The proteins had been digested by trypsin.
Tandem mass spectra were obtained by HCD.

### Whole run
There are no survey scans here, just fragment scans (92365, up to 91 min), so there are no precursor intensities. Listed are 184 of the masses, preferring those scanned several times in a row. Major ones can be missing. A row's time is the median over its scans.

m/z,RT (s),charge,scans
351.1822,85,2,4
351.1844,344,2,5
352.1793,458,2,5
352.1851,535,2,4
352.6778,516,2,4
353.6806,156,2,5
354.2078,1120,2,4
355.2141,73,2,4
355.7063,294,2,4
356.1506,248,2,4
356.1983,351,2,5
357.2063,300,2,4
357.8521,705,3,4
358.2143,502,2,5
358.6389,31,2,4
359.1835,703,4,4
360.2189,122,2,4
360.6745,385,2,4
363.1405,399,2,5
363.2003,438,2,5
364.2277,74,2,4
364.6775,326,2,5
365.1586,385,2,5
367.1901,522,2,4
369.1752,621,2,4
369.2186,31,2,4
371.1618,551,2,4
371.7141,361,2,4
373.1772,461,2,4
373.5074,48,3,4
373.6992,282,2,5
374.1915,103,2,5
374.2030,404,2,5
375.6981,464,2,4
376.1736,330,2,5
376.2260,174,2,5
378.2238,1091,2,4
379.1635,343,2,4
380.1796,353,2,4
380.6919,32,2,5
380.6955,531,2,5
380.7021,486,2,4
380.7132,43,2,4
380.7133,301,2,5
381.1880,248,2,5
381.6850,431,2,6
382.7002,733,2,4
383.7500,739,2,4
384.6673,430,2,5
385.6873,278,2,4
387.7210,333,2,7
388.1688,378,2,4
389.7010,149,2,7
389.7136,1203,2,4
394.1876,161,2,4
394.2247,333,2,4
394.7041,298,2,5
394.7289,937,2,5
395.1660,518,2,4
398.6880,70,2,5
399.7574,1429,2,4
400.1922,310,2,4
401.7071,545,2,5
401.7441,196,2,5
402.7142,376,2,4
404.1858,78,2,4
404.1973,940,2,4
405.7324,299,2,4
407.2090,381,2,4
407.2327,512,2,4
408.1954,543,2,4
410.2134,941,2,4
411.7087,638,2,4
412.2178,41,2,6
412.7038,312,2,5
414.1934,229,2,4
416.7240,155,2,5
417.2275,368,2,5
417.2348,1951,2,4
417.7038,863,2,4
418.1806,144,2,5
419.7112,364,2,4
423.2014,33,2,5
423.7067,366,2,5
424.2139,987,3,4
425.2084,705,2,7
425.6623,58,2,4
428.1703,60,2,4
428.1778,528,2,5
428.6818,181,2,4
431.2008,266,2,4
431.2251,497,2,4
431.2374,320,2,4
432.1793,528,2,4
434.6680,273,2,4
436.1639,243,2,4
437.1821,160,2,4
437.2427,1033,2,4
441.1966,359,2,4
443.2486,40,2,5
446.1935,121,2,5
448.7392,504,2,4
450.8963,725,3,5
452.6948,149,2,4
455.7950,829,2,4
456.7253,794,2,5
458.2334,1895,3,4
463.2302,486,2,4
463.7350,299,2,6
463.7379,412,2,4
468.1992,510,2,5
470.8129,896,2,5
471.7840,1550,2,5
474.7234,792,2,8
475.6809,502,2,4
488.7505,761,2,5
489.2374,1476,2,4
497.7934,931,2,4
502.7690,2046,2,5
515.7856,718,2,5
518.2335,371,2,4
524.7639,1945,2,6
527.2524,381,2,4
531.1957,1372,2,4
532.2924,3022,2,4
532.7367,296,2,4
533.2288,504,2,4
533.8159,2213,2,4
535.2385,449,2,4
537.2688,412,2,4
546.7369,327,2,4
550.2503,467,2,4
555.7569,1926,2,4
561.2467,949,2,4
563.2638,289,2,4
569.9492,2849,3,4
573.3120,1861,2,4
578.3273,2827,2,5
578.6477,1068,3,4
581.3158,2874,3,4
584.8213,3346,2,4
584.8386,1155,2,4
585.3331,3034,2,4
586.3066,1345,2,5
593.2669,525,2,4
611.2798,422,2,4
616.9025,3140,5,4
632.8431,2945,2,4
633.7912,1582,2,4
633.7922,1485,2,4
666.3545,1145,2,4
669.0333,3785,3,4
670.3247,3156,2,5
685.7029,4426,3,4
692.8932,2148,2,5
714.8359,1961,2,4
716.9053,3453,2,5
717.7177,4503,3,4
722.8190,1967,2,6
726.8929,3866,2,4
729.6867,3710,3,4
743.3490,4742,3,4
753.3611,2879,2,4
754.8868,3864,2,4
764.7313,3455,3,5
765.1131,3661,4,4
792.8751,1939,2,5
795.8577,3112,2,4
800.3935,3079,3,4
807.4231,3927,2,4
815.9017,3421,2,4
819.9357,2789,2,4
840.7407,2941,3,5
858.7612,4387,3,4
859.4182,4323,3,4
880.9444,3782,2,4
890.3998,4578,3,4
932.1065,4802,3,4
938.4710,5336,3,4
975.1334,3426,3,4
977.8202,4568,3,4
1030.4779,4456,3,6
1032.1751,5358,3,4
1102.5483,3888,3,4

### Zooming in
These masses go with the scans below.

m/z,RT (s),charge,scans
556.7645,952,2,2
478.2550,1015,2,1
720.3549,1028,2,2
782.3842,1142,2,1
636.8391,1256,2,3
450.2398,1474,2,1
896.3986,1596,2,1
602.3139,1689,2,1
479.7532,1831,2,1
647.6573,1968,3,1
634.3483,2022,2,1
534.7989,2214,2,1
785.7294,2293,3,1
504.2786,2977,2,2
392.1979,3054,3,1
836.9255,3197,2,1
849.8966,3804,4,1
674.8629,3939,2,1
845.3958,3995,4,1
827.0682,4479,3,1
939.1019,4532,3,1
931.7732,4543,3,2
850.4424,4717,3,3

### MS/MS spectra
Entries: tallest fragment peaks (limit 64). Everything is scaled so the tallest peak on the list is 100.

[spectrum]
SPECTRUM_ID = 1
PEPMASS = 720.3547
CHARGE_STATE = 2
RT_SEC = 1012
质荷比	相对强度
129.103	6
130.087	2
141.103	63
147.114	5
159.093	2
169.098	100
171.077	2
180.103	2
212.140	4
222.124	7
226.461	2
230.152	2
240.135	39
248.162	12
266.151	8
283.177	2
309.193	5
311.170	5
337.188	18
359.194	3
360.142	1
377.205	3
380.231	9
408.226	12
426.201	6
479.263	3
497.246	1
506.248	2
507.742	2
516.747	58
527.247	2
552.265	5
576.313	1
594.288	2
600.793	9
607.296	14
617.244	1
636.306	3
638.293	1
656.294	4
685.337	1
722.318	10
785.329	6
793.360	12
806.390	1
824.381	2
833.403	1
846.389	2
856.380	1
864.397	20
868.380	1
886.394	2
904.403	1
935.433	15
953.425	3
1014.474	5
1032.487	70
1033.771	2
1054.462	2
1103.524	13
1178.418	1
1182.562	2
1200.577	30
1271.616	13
Peak labels:
147.11: y1 +K
248.16: y2 +T
377.21: y3 +E
506.25: y4 +E
607.30: y5 +T
722.32: y6 +D
793.36: y7 +A
864.40: y8 +A
935.43: y9 +A
1032.49: y10 +P
516.75: y10^2
1103.52: y11 +A
552.27: y11^2
1200.58: y12 +P
600.79: y12^2
1271.62: y13 +A
636.31: y13^2
169.10: b2 +AP
240.14: b3 +A
337.19: b4 +P
408.23: b5 +A
576.31: b7 +PA
129.10: y1-H2O
130.09: y1-NH3
230.15: y2-H2O
359.19: y3-H2O
846.39: y8-H2O
1014.47: y10-H2O
507.74: y10-H2O^2
1182.56: y12-H2O
222.12: b3-H2O
141.10: a2
212.14: a3
309.19: a4
380.23: a5
266.15: internal PAP
311.17: internal APAA
360.14: internal TEE
426.20: internal PAAAD
479.26: internal PAPAAA
527.25: internal PAAADT
Suggested sequence: APAPAPAAADTEETK
Confidence: very high, 99%
Could also be: none

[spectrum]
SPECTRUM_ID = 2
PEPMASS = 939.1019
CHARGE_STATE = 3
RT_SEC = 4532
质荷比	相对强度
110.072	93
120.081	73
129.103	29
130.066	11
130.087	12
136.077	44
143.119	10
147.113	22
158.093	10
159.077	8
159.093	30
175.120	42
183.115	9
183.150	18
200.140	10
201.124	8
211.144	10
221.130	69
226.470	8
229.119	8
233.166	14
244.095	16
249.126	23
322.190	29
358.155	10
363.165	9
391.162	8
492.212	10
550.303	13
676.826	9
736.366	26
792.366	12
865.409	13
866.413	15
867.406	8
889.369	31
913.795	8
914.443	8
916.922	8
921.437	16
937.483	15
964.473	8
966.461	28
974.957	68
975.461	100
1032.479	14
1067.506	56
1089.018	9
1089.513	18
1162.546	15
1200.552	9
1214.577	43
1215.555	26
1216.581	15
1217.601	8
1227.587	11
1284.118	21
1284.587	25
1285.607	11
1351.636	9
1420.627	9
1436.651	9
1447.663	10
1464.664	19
Peak labels:
175.12: y1 +R
322.19: y2 +F
550.30: y4 +VE
736.37: y6 +GE
865.41: y7 +E
966.46: y8 +T
1067.51: y9 +T
1214.58: y10 +F
1351.64: y11 +H
1032.48: y17^2
1089.02: y18^2 +L
1162.55: y19^2 +F
249.13: b2 +TF
363.17: b3 +N
492.21: b4 +E
889.37: b7 +FLD[+21.9819]
1200.55: b10 +PLT
1464.66: b12 +YT
158.09: y1-NH3
1447.66: b12-NH3
792.37: b13-H2O^2
916.92: b15-NH3^2
221.13: a2
183.15: internal PL-CO
201.12: internal EV-CO
211.14: internal PL
229.12: internal EV
244.10: internal NE
391.16: internal FNE
110.07: imm H
120.08: imm F
136.08: imm Y
1089.51: y18^2 13C
Suggested sequence: TFNEFLDPLTYTHFTTEGEVEFR and a sodium ion in place of a proton (+21.982 Da), position not fixed by the fragments
Confidence: high, 90%
Could also be: none

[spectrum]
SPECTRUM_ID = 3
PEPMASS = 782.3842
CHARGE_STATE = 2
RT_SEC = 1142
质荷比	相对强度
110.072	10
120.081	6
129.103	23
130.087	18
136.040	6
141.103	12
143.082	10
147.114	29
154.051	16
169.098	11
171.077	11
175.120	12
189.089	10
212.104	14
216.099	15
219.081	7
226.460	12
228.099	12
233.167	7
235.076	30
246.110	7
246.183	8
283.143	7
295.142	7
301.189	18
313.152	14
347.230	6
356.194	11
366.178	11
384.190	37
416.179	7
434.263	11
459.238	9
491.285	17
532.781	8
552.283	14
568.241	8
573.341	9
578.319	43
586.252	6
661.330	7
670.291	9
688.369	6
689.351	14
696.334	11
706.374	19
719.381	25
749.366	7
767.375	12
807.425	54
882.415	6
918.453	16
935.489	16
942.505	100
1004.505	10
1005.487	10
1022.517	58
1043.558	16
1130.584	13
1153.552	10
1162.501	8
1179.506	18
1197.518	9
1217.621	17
Peak labels:
175.12: y1 +R
573.34: y5
942.51: y9
1043.56: y10 +T
1130.58: y11 +S
1217.62: y12 +S
189.09: b2 +TS
246.11: b3 +G
171.08: b2-H2O
228.10: b3-H2O
416.18: b5-H2O
295.14: internal NPT-H2O
313.15: internal NPT
Suggested sequence: TSGTSSTPASNPTSLR
Confidence: very high, 99%
Could also be: none

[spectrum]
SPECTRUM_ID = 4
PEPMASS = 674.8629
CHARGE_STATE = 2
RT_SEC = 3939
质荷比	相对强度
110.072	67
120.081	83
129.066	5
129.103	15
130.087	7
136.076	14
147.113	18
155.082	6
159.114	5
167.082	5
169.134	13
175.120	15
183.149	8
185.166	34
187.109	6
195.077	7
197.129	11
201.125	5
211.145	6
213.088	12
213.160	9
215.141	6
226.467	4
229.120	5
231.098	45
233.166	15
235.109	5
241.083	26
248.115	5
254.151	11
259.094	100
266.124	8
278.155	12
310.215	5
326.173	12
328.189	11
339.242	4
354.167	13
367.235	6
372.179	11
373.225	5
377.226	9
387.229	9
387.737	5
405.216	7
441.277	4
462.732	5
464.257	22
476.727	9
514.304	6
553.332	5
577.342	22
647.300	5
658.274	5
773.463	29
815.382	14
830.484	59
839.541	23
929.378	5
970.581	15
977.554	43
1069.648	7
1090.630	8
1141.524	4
Peak labels:
147.11: y1 +K
278.16: y2 +M
377.23: y3 +V
464.26: y4 +S
577.34: y5 +L
773.46: y7 +PV
830.48: y8 +G
977.55: y9 +F
1090.63: y10 +I
259.09: b2 +EE
372.18: b3 +I
129.10: y1-H2O
130.09: y1-NH3
241.08: b2-H2O
354.17: b3-H2O
231.10: a2
155.08: internal GP
159.11: internal SV-CO
169.13: internal PV-CO
185.17: internal VL-CO
187.11: internal SV
197.13: internal PV
201.13: internal LS
213.16: internal VL
254.15: internal GPV
310.22: internal PVL
367.24: internal GPVL
120.08: imm F
Suggested sequence: EEIFGPVLSVMK
Confidence: very high, 99%
Could also be: none

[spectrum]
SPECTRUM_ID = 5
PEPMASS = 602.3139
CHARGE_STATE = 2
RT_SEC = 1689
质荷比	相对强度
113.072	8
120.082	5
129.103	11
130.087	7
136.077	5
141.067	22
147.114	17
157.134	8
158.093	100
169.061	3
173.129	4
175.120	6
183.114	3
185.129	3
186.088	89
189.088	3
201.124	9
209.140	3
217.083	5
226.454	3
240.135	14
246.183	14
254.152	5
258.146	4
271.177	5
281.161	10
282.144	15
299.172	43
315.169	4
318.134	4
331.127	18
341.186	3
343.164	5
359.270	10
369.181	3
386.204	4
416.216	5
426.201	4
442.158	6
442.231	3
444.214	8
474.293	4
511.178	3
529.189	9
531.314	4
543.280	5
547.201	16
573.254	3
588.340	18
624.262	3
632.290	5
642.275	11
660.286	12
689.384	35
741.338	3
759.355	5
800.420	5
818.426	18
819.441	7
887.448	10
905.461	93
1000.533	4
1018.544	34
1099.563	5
Peak labels:
147.11: y1 +K
246.18: y2 +V
359.27: y3 +I
474.29: y4 +D
531.31: y5 +G
588.34: y6 +G
689.38: y7 +T
818.43: y8 +E
905.46: y9 +S
1018.54: y10 +L
186.09: b2 +NA
299.17: b3 +L
386.20: b4 +S
129.10: y1-H2O
130.09: y1-NH3
800.42: y8-H2O
887.45: y9-H2O
1000.53: y10-H2O
169.06: b2-NH3
281.16: b3-H2O
282.14: b3-NH3
369.18: b4-NH3
158.09: a2
271.18: a3
157.13: internal AL-CO
173.13: internal LS-CO
183.11: internal LS-H2O
185.13: internal AL
189.09: internal SE-CO
201.12: internal LS
217.08: internal SE
331.13: internal TGGD
343.16: internal GGDI
Suggested sequence: NALSETGGDIVK
Confidence: very high, 99%
Could also be: none

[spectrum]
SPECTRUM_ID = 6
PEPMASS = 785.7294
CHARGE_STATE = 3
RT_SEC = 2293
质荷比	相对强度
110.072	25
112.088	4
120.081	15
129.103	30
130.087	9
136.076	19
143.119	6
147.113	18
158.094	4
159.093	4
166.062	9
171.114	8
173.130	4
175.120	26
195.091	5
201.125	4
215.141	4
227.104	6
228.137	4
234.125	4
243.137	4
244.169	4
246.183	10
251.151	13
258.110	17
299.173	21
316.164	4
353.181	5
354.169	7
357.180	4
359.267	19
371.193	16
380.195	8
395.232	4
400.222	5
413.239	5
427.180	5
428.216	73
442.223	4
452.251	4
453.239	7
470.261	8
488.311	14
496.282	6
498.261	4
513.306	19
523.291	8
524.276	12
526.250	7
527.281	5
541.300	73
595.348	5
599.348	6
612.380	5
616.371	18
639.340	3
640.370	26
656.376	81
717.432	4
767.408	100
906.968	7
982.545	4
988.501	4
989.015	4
Peak labels:
175.12: y1 +R
717.43: y6
982.55: y8 +HQ
906.97: y15^2
988.50: y16^2 +Y
251.15: b2 +IH
380.20: b3 +E
158.09: y1-NH3
599.35: y5-NH3
110.07: imm H
112.09: imm R-NH3
120.08: imm F
136.08: imm Y
Suggested sequence: IHEYPELSFQEHQTSQLIR
Confidence: high, 90%
Could also be: none

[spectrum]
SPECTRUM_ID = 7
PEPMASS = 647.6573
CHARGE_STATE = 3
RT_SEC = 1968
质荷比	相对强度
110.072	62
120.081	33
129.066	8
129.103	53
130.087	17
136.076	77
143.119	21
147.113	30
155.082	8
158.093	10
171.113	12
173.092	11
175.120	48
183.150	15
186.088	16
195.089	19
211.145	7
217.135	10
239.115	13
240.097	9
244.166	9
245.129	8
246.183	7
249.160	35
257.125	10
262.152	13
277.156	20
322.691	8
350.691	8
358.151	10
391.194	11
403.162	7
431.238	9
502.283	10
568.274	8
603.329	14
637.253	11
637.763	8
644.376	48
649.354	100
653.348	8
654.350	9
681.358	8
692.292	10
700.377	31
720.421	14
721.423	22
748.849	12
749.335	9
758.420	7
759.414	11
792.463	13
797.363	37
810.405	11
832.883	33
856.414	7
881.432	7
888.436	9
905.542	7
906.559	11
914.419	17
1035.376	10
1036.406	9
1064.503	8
Peak labels:
175.12: y1 +R
644.38: y6
322.69: y6^2
888.44: y8 +ED
239.12: b2 +TH
568.27: b5 +TVE
681.36: b6 +L
810.41: b7 +E
881.43: b8 +A
158.09: y1-NH3
110.07: imm H
Suggested sequence: THTVELEATAEDPGTTLR
Confidence: very high, 99%
Could also be: none

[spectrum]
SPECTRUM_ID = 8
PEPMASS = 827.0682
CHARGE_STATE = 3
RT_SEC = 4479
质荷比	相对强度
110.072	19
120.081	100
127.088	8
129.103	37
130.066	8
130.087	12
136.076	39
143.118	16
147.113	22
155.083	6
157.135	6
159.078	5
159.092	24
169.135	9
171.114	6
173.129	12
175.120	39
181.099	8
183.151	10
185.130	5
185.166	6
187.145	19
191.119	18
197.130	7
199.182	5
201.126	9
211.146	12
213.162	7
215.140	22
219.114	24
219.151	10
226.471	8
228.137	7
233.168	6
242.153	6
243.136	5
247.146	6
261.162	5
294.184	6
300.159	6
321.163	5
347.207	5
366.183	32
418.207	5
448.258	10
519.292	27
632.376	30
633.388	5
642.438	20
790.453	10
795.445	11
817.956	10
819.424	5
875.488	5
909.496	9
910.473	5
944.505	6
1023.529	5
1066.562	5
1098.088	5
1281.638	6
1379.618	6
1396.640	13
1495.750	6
Peak labels:
175.12: y1 +R
347.21: y3 +TA
448.26: y4 +T
519.29: y5 +A
632.38: y6 +L
795.45: y7 +Y
909.50: y8 +N
1023.53: y9 +N
1281.64: y12 +SGN
1396.64: y13 +D
1495.75: y14 +V
219.11: b2 +AF
366.18: b3 +F
1379.62: y13-NH3
191.12: a2
157.14: internal LA-CO
173.13: internal SL-CO
185.13: internal LA
185.17: internal LV-CO
201.13: internal SL
213.16: internal LV
219.15: internal FV-CO
247.15: internal FV
120.08: imm F
136.08: imm Y
Suggested sequence: AFFVFGDSLVDSGNNNYLATTAR
Confidence: very high, 99%
Could also be: none

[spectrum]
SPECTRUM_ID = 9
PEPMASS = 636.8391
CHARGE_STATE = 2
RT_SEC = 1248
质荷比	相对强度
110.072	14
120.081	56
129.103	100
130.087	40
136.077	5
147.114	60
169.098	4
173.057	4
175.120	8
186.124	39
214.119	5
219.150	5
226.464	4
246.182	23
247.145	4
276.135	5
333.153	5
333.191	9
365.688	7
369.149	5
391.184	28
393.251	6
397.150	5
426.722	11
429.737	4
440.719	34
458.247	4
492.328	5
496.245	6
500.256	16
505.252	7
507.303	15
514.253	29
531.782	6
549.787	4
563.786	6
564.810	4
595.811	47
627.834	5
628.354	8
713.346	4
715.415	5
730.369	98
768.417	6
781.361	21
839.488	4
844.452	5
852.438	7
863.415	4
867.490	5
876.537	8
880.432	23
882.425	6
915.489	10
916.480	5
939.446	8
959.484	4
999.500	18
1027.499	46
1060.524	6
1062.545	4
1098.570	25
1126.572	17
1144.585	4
Peak labels:
147.11: y1 +K
246.18: y2 +V
393.25: y3 +F
876.54: y7
507.30: y8^2 +H
564.81: y9^2 +D
397.15: b4
781.36: b7 +LRD
391.18: b7^2
880.43: b8 +V
440.72: b8^2
1027.50: b9 +F
514.25: b9^2
1126.57: b10 +V
563.79: b10^2
129.10: y1-H2O
130.09: y1-NH3
863.42: b8-NH3
505.25: b9-H2O^2
852.44: a8
999.50: a9
1098.57: a10
627.83: parent-H2O^2
219.15: internal VF-CO
247.15: internal VF
110.07: imm H
120.08: imm F
Suggested sequence: GSDHLRDVFVK
Confidence: very high, 99%
Could also be: none

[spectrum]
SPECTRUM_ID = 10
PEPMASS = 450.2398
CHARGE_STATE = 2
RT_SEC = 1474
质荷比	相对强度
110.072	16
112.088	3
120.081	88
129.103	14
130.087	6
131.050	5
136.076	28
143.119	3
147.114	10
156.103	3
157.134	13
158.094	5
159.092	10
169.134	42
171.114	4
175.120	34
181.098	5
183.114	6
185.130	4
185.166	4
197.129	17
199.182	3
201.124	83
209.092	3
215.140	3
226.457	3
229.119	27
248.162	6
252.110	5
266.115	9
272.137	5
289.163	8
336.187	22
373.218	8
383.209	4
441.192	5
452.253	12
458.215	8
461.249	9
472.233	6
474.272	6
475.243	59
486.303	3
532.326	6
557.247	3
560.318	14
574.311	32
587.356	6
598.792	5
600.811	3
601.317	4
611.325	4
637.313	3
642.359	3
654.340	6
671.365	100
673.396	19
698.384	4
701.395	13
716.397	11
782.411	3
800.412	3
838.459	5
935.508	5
Peak labels:
175.12: y1 +R
289.16: y2 +N
475.24: y3 +W
574.31: y4 +V
671.37: y5 +P
336.19: y5^2
800.41: y6 +E
229.12: b2 +VE
611.33: b5 +PVW
158.09: y1-NH3
272.14: y2-NH3
458.22: y3-NH3
654.34: y5-NH3
201.12: a2
169.13: internal PV-CO
197.13: internal PV
383.21: internal PVW
112.09: imm R-NH3
159.09: imm W
Suggested sequence: VEPVWNR
Confidence: very high, 99%
Could also be: none

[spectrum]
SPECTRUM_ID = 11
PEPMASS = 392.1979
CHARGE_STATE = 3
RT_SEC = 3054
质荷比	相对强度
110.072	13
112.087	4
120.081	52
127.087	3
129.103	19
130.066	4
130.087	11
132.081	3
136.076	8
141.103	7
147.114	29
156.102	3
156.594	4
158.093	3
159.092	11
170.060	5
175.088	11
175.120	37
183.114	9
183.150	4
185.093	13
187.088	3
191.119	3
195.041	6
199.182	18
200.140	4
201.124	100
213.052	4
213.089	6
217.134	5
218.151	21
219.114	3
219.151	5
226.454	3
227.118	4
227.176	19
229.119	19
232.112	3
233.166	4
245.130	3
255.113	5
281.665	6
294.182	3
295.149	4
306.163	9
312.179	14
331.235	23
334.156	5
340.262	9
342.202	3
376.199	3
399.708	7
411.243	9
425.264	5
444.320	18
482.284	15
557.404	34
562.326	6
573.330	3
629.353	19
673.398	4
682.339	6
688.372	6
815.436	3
Peak labels:
175.12: y1 +R
312.18: y2 +H
156.59: y2^2
411.24: y3 +V
482.28: y4 +A
629.35: y5 +F
815.44: y6 +W
213.09: b2 +DP
158.09: y1-NH3
295.15: y2-NH3
399.71: y6-NH3^2
185.09: a2
110.07: imm H
112.09: imm R-NH3
120.08: imm F
159.09: imm W
Suggested sequence: DPFWFAVHR
Confidence: very high, 99%
Could also be: none

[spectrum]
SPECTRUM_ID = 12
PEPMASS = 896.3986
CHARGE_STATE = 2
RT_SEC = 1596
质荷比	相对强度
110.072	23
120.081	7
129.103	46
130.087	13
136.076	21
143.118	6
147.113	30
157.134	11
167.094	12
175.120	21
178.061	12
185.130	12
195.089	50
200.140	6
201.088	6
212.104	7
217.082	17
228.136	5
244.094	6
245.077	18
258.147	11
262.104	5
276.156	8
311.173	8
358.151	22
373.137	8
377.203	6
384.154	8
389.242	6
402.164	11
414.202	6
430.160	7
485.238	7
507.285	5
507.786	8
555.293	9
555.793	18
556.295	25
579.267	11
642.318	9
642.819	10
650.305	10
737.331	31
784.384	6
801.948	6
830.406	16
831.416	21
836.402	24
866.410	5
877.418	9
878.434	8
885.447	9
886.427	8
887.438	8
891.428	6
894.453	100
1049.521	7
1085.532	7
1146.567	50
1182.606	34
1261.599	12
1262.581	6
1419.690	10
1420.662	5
Peak labels:
147.11: y1 +K
276.16: y2 +E
377.20: y3 +T
579.27: y5 +SD
650.31: y6 +A
737.33: y7 +S
836.40: y8 +V
1049.52: y10 +NV
1146.57: y11 +P
1261.60: y12 +D
245.08: b2 +DE
373.14: b3 +Q
430.16: b4 +G
129.10: y1-H2O
130.09: y1-NH3
258.15: y2-H2O
217.08: a2
402.16: a4
311.17: internal PNV
Suggested sequence: DEQGTDPNVVSASDTEK
Confidence: very high, 99%
Could also be: none

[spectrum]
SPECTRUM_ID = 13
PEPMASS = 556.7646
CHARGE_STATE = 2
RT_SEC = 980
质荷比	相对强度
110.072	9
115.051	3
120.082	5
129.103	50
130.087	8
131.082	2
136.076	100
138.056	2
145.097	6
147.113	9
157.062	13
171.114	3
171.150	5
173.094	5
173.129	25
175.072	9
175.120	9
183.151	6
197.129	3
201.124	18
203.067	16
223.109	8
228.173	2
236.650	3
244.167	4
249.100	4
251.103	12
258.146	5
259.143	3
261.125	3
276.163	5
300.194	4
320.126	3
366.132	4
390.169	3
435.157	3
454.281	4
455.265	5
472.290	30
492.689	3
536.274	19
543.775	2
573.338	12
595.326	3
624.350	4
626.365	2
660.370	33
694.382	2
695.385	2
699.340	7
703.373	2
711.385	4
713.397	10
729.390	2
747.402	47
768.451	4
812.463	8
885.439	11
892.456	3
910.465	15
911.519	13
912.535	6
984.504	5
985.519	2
Peak labels:
175.12: y1 +R
472.29: y4 +PVT
573.34: y5 +T
660.37: y6 +S
747.40: y7 +S
910.47: y8 +Y
203.07: b2 +SD
366.13: b3 +Y
259.14: y2-NH3
454.28: y4-H2O
455.27: y4-NH3
729.39: y7-H2O
892.46: y8-H2O
435.16: b4-H2O
175.07: a2
173.13: internal VT-CO
197.13: internal PV
201.12: internal VT
223.11: internal YS-CO
251.10: internal YS
136.08: imm Y
Suggested sequence: SDYSSTPVTR
Confidence: very high, 99%
Could also be: none

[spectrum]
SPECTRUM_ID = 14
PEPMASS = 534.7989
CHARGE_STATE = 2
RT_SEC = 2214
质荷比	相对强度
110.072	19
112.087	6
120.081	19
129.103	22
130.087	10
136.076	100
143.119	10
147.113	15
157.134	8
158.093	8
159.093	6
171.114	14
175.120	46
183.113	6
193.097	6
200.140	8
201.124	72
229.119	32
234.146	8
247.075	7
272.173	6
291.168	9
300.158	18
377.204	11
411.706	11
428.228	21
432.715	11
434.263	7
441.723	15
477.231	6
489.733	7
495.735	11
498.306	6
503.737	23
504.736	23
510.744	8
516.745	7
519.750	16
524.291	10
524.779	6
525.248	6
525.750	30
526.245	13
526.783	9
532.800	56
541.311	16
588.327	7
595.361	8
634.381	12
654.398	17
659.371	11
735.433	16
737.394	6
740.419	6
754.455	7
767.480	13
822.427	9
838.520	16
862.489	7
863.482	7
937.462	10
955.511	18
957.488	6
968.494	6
Peak labels:
147.11: y1 +K
234.15: y2 +S
434.26: y4 +SL
634.38: y6 +SL
735.43: y7 +T
955.51: y9 +GY
171.11: b2 +LG
129.10: y1-H2O
130.09: y1-NH3
143.12: a2
136.08: imm Y
Suggested sequence: LGYTSLSLSK
Confidence: very high, 99%
Could also be: none
Probably mixed in: DLALIIHGSK (2+, m/z 533.81): b2 229.12, y3 291.17, b3 300.16, y4 428.23, y5 541.31, y6 654.40, y7 767.48, y8 838.52

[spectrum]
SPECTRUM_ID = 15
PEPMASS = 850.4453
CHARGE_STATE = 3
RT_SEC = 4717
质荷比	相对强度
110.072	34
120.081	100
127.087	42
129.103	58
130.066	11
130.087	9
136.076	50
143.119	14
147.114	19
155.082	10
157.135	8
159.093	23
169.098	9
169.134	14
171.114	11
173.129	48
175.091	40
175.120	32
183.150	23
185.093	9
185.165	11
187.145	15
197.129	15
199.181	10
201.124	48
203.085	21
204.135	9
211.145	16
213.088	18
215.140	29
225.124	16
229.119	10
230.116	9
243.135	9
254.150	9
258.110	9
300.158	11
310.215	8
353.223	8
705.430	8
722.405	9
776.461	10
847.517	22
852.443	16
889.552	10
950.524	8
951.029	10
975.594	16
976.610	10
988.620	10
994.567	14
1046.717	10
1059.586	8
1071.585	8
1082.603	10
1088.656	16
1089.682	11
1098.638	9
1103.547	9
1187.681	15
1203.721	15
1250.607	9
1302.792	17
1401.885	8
Peak labels:
175.12: y1 +R
847.52: y7
975.59: y8 +K
1203.72: y10 +DL
1302.79: y11 +V
1401.89: y12 +V
951.03: y16^2
994.57: y17^2 +S
203.09: b2 +AM
175.09: a2
300.16: internal GEL
120.08: imm F
Suggested sequence: AMETESLEQEVVDLKGELFLLR
Confidence: high, 90%
Could also be: none

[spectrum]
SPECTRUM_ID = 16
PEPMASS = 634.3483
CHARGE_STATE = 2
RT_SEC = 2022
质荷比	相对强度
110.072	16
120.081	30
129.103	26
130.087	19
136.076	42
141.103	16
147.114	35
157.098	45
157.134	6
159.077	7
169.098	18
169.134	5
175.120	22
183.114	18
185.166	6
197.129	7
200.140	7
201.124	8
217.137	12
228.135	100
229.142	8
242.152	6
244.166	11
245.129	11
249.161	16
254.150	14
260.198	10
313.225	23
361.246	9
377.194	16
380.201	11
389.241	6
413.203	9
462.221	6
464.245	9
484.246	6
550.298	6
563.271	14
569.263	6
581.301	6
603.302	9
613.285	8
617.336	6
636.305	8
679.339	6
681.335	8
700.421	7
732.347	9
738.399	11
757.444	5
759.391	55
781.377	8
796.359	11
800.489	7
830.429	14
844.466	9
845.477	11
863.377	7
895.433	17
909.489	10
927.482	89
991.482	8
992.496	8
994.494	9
Peak labels:
147.11: y1 +K
462.22: y4 +DAE
563.27: y5 +T
759.39: y7 +PV
380.20: y7^2
830.43: y8 +A
927.48: y9 +P
464.25: y9^2
157.10: b2 +VG
228.14: b3 +A
130.09: y1-NH3
129.10: a2
200.14: a3
141.10: internal PA-CO
169.10: internal PA
169.13: internal PV-CO
183.11: internal VT-H2O
197.13: internal PV
201.12: internal VT
242.15: internal GAL
413.20: internal PVTD
484.25: internal PVTDA
613.29: internal PVTDAE
Suggested sequence: VGALPAPVTDAEK
Confidence: very high, 99%
Could also be: none

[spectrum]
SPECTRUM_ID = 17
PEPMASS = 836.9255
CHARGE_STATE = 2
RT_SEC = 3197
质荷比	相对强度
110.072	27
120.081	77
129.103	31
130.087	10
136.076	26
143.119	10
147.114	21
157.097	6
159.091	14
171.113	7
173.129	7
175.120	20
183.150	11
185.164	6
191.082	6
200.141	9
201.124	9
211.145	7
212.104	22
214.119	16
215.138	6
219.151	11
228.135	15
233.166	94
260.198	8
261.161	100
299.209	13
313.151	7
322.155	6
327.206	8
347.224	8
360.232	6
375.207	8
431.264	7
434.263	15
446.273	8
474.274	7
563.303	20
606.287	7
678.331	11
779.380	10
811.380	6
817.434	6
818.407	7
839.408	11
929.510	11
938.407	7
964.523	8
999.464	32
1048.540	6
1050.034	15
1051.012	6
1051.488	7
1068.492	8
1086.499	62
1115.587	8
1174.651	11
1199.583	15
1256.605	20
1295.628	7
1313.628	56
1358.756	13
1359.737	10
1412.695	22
Peak labels:
147.11: y1 +K
260.20: y2 +L
434.26: y4 +SS
563.30: y5 +E
678.33: y6 +D
779.38: y7 +T
999.46: y9 +YG
1086.50: y10 +S
1199.58: y11 +L
1256.61: y12 +G
1313.63: y13 +G
1412.70: y14 +V
261.16: b2 +LF
360.23: b3 +V
474.27: b5 +GG
129.10: y1-H2O
130.09: y1-NH3
1068.49: y10-H2O
233.17: a2
143.12: internal GL-CO
157.10: internal VG
171.11: internal GL
173.13: internal LS-CO
201.12: internal LS
214.12: internal VGG
228.14: internal GGL
327.21: internal VGGL
120.08: imm F
136.08: imm Y
Suggested sequence: LFVGGLSYGTDESSLK
Confidence: very high, 99%
Could also be: none

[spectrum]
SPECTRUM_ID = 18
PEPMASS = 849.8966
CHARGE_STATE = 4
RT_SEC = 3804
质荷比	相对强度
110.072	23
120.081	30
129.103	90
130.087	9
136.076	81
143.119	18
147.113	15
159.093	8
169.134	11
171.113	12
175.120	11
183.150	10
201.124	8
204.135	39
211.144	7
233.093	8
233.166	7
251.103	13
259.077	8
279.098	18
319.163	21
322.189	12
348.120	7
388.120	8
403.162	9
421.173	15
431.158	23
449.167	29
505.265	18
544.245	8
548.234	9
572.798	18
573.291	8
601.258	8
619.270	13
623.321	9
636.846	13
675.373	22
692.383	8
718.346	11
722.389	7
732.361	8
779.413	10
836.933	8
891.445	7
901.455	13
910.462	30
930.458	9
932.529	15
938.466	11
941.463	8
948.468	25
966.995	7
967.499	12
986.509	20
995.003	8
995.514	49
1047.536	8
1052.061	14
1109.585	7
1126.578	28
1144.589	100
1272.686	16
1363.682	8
Peak labels:
175.12: y1 +R
692.38: y6
967.50: y8 +FQ
1363.68: y12
938.47: y16^2
995.00: y17^2 +I
986.51: y17-NH3^2
259.08: b2-H2O
388.12: b3-H2O
110.07: imm H
120.08: imm F
136.08: imm Y
Suggested sequence: EM[+15.9949]EEVEGQTEEVIFDHLHSTAFQYSPLGR isolated at M+2
Confidence: low, 60%
Could also be: other - low, 40%

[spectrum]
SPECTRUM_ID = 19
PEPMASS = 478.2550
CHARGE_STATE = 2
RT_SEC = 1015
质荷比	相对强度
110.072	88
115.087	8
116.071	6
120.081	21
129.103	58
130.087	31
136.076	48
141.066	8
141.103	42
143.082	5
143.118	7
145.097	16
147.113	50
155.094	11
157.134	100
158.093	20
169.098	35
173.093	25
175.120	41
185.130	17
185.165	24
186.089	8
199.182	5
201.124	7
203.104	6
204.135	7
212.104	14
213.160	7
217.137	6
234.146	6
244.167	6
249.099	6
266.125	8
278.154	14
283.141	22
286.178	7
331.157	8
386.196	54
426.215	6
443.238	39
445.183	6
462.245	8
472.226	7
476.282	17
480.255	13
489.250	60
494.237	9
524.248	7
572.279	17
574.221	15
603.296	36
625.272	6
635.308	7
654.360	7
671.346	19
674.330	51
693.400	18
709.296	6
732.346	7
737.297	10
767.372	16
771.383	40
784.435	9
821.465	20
Peak labels:
147.11: y1 +K
278.15: y2 +M
489.25: y4 +PN
603.30: y5 +N
674.33: y6 +A
771.38: y7 +P
386.20: y7^2
185.13: b2 +AI
129.10: y1-H2O
130.09: y1-NH3
472.23: y4-NH3
157.13: a2
283.14: internal PAN
494.24: internal PANPN
Suggested sequence: AIPANPNMK
Confidence: very high, 99%
Could also be: none

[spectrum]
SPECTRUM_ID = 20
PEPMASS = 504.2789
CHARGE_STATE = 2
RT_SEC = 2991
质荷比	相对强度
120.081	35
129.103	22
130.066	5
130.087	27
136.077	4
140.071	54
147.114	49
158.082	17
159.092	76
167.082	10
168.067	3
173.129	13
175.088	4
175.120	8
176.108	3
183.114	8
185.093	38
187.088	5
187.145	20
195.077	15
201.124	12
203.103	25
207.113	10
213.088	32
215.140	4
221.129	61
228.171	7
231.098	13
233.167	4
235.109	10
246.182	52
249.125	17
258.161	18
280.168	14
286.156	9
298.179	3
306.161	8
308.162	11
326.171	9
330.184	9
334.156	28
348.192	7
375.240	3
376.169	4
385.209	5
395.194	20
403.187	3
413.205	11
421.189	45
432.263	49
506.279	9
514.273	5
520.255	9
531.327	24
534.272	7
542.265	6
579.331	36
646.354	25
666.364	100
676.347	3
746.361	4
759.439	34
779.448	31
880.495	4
Peak labels:
175.12: y1 +R
375.24: y3 +IS
531.33: y5 +GV
646.35: y6 +D
759.44: y7 +L
249.13: b2 +TF
221.13: a2
120.08: imm F
Suggested sequence: TFLDGVISR
Confidence: very high, 98%
Could also be: none

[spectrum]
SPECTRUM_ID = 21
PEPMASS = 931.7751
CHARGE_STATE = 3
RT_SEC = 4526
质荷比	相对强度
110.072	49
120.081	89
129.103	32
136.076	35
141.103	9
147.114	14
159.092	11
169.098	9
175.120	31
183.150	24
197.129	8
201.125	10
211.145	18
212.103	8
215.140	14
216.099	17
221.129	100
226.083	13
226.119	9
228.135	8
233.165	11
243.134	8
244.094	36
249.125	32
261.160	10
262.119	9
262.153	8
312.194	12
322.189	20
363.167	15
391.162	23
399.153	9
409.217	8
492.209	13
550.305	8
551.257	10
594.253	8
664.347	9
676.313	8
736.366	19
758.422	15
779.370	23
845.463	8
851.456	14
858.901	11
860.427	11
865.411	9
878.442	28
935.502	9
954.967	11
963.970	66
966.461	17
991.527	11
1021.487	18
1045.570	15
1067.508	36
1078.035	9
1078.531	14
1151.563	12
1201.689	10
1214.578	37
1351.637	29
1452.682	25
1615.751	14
Against scan 2, the neutral mass is about 21.98 Da lighter. Recurring here: scan 2's y2, y4, y6, y7, y8, y9, y10 and y11. Moved by the same mass, divided by the ion's charge: scan 2's y17^2 to 1021.49, y18^2 to 1078.04, y19^2 to 1151.56.
Peak labels:
175.12: y1 +R
322.19: y2 +F
226.12: y3^2 +E
550.31: y4 +V
736.37: y6 +GE
865.41: y7 +E
966.46: y8 +T
1067.51: y9 +T
1214.58: y10 +F
1351.64: y11 +H
1452.68: y12 +T
1615.75: y13 +Y
858.90: y14^2 +T
963.97: y16^2 +PL
1021.49: y17^2 +D
1078.04: y18^2 +L
1151.56: y19^2 +F
249.13: b2 +TF
363.17: b3 +N
492.21: b4 +E
954.97: y16-H2O^2
221.13: a2
183.15: internal PL-CO
197.13: internal LT-H2O
211.15: internal PL
215.14: internal LT
216.10: internal NE-CO
226.08: internal NE-H2O
233.17: internal FL-CO
244.09: internal NE
261.16: internal FL
262.12: internal FN
312.19: internal PLT
391.16: internal FNE
110.07: imm H
120.08: imm F
136.08: imm Y
1078.53: y18^2 13C
Suggested sequence: TFNEFLDPLTYTHFTTEGEVEFR
Confidence: very high, 99%
Could also be: none

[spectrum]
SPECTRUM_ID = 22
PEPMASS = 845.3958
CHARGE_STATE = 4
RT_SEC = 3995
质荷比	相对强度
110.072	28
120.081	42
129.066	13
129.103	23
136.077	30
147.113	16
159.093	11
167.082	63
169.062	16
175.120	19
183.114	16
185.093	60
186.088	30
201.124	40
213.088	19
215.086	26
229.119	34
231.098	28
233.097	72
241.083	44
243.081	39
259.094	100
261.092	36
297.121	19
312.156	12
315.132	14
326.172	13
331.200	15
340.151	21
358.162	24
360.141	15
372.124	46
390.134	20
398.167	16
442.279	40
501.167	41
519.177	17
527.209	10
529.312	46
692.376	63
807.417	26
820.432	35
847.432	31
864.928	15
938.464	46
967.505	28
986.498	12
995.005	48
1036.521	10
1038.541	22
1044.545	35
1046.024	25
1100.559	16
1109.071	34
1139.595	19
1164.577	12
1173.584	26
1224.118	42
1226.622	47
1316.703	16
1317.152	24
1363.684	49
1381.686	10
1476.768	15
Peak labels:
175.12: y1 +R
442.28: y4 +PLG
529.31: y5 +S
692.38: y6 +Y
820.43: y7 +Q
967.51: y8 +F
1038.54: y9 +A
1139.60: y10 +T
1226.62: y11 +S
1363.68: y12 +H
1476.77: y13 +L
807.42: y14^2 +H
864.93: y15^2 +D
938.46: y16^2 +F
995.01: y17^2 +I
1044.55: y18^2 +V
1109.07: y19^2 +E
1173.58: y20^2 +E
1224.12: y21^2 +T
261.09: b2 +EM
390.13: b3 +E
519.18: b4 +E
986.50: y17-NH3^2
1100.56: y19-NH3^2
1164.58: y20-H2O^2
243.08: b2-H2O
372.12: b3-H2O
501.17: b4-H2O
233.10: a2
167.08: internal SP-H2O
185.09: internal SP
186.09: internal GQ
201.12: internal EV-CO
213.09: internal TE-H2O
229.12: internal EV
231.10: internal TE
241.08: internal EE-H2O
259.09: internal EE
297.12: internal EGQ-H2O
315.13: internal EGQ
340.15: internal EEV-H2O
358.16: internal EEV
360.14: internal TEE
110.07: imm H
120.08: imm F
136.08: imm Y
Suggested sequence: EMEEVEGQTEEVIFDHLHSTAFQYSPLGR
Confidence: very high, 99%
Could also be: none

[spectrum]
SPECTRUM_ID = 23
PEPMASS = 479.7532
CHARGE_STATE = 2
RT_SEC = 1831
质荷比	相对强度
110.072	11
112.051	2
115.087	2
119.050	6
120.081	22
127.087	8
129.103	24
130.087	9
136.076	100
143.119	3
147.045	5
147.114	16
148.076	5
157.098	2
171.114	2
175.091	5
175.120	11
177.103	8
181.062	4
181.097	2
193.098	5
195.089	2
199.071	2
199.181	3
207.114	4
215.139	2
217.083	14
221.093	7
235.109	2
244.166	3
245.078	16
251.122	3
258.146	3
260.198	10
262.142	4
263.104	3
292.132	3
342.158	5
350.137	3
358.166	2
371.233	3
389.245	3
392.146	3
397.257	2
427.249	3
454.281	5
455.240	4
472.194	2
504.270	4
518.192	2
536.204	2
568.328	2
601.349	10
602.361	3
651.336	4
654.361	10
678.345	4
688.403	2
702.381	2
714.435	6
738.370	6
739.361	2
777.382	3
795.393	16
Peak labels:
147.11: y1 +K
260.20: y2 +L
397.26: y3 +H
454.28: y4 +G
601.35: y5 +F
714.44: y6 +L
245.08: b2 +DE
358.17: b3 +L
129.10: y1-H2O
130.09: y1-NH3
217.08: a2
342.16: internal FGH
455.24: internal LFGH
110.07: imm H
120.08: imm F
Suggested sequence: DELFGHLK
Confidence: very high, 99%
Could also be: none
Probably mixed in: YGSFDELK (2+, m/z 479.73): b2 221.09, y3 389.25, y4 504.27, y5 651.34, y6 738.37, y7 795.39

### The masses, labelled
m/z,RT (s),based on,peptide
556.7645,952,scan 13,SDYSSTPVTR
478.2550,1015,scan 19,AIPANPNMK
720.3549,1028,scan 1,APAPAPAAADTEETK
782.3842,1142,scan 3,TSGTSSTPASNPTSLR
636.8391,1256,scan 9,GSDHLRDVFVK
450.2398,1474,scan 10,VEPVWNR
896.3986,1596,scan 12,DEQGTDPNVVSASDTEK
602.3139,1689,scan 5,NALSETGGDIVK
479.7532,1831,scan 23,DELFGHLK
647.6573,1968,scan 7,THTVELEATAEDPGTTLR
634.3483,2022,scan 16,VGALPAPVTDAEK
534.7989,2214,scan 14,LGYTSLSLSK
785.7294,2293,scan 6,IHEYPELSFQEHQTSQLIR
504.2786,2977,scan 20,TFLDGVISR
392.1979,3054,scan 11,DPFWFAVHR
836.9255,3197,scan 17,LFVGGLSYGTDESSLK
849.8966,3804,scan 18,EM[+15.9949]EEVEGQTEEVIFDHLHSTAFQYSPLGR isolated at M+2 (uncertain)
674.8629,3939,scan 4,EEIFGPVLSVMK
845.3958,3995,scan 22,EMEEVEGQTEEVIFDHLHSTAFQYSPLGR
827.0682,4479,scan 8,AFFVFGDSLVDSGNNNYLATTAR
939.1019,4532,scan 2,TFNEFLDPLTYTHFTTEGEVEFR with a sodium ion in place of a proton (+21.982 Da); the site is not settled
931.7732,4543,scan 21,TFNEFLDPLTYTHFTTEGEVEFR
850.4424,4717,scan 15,AMETESLEQEVVDLKGELFLLR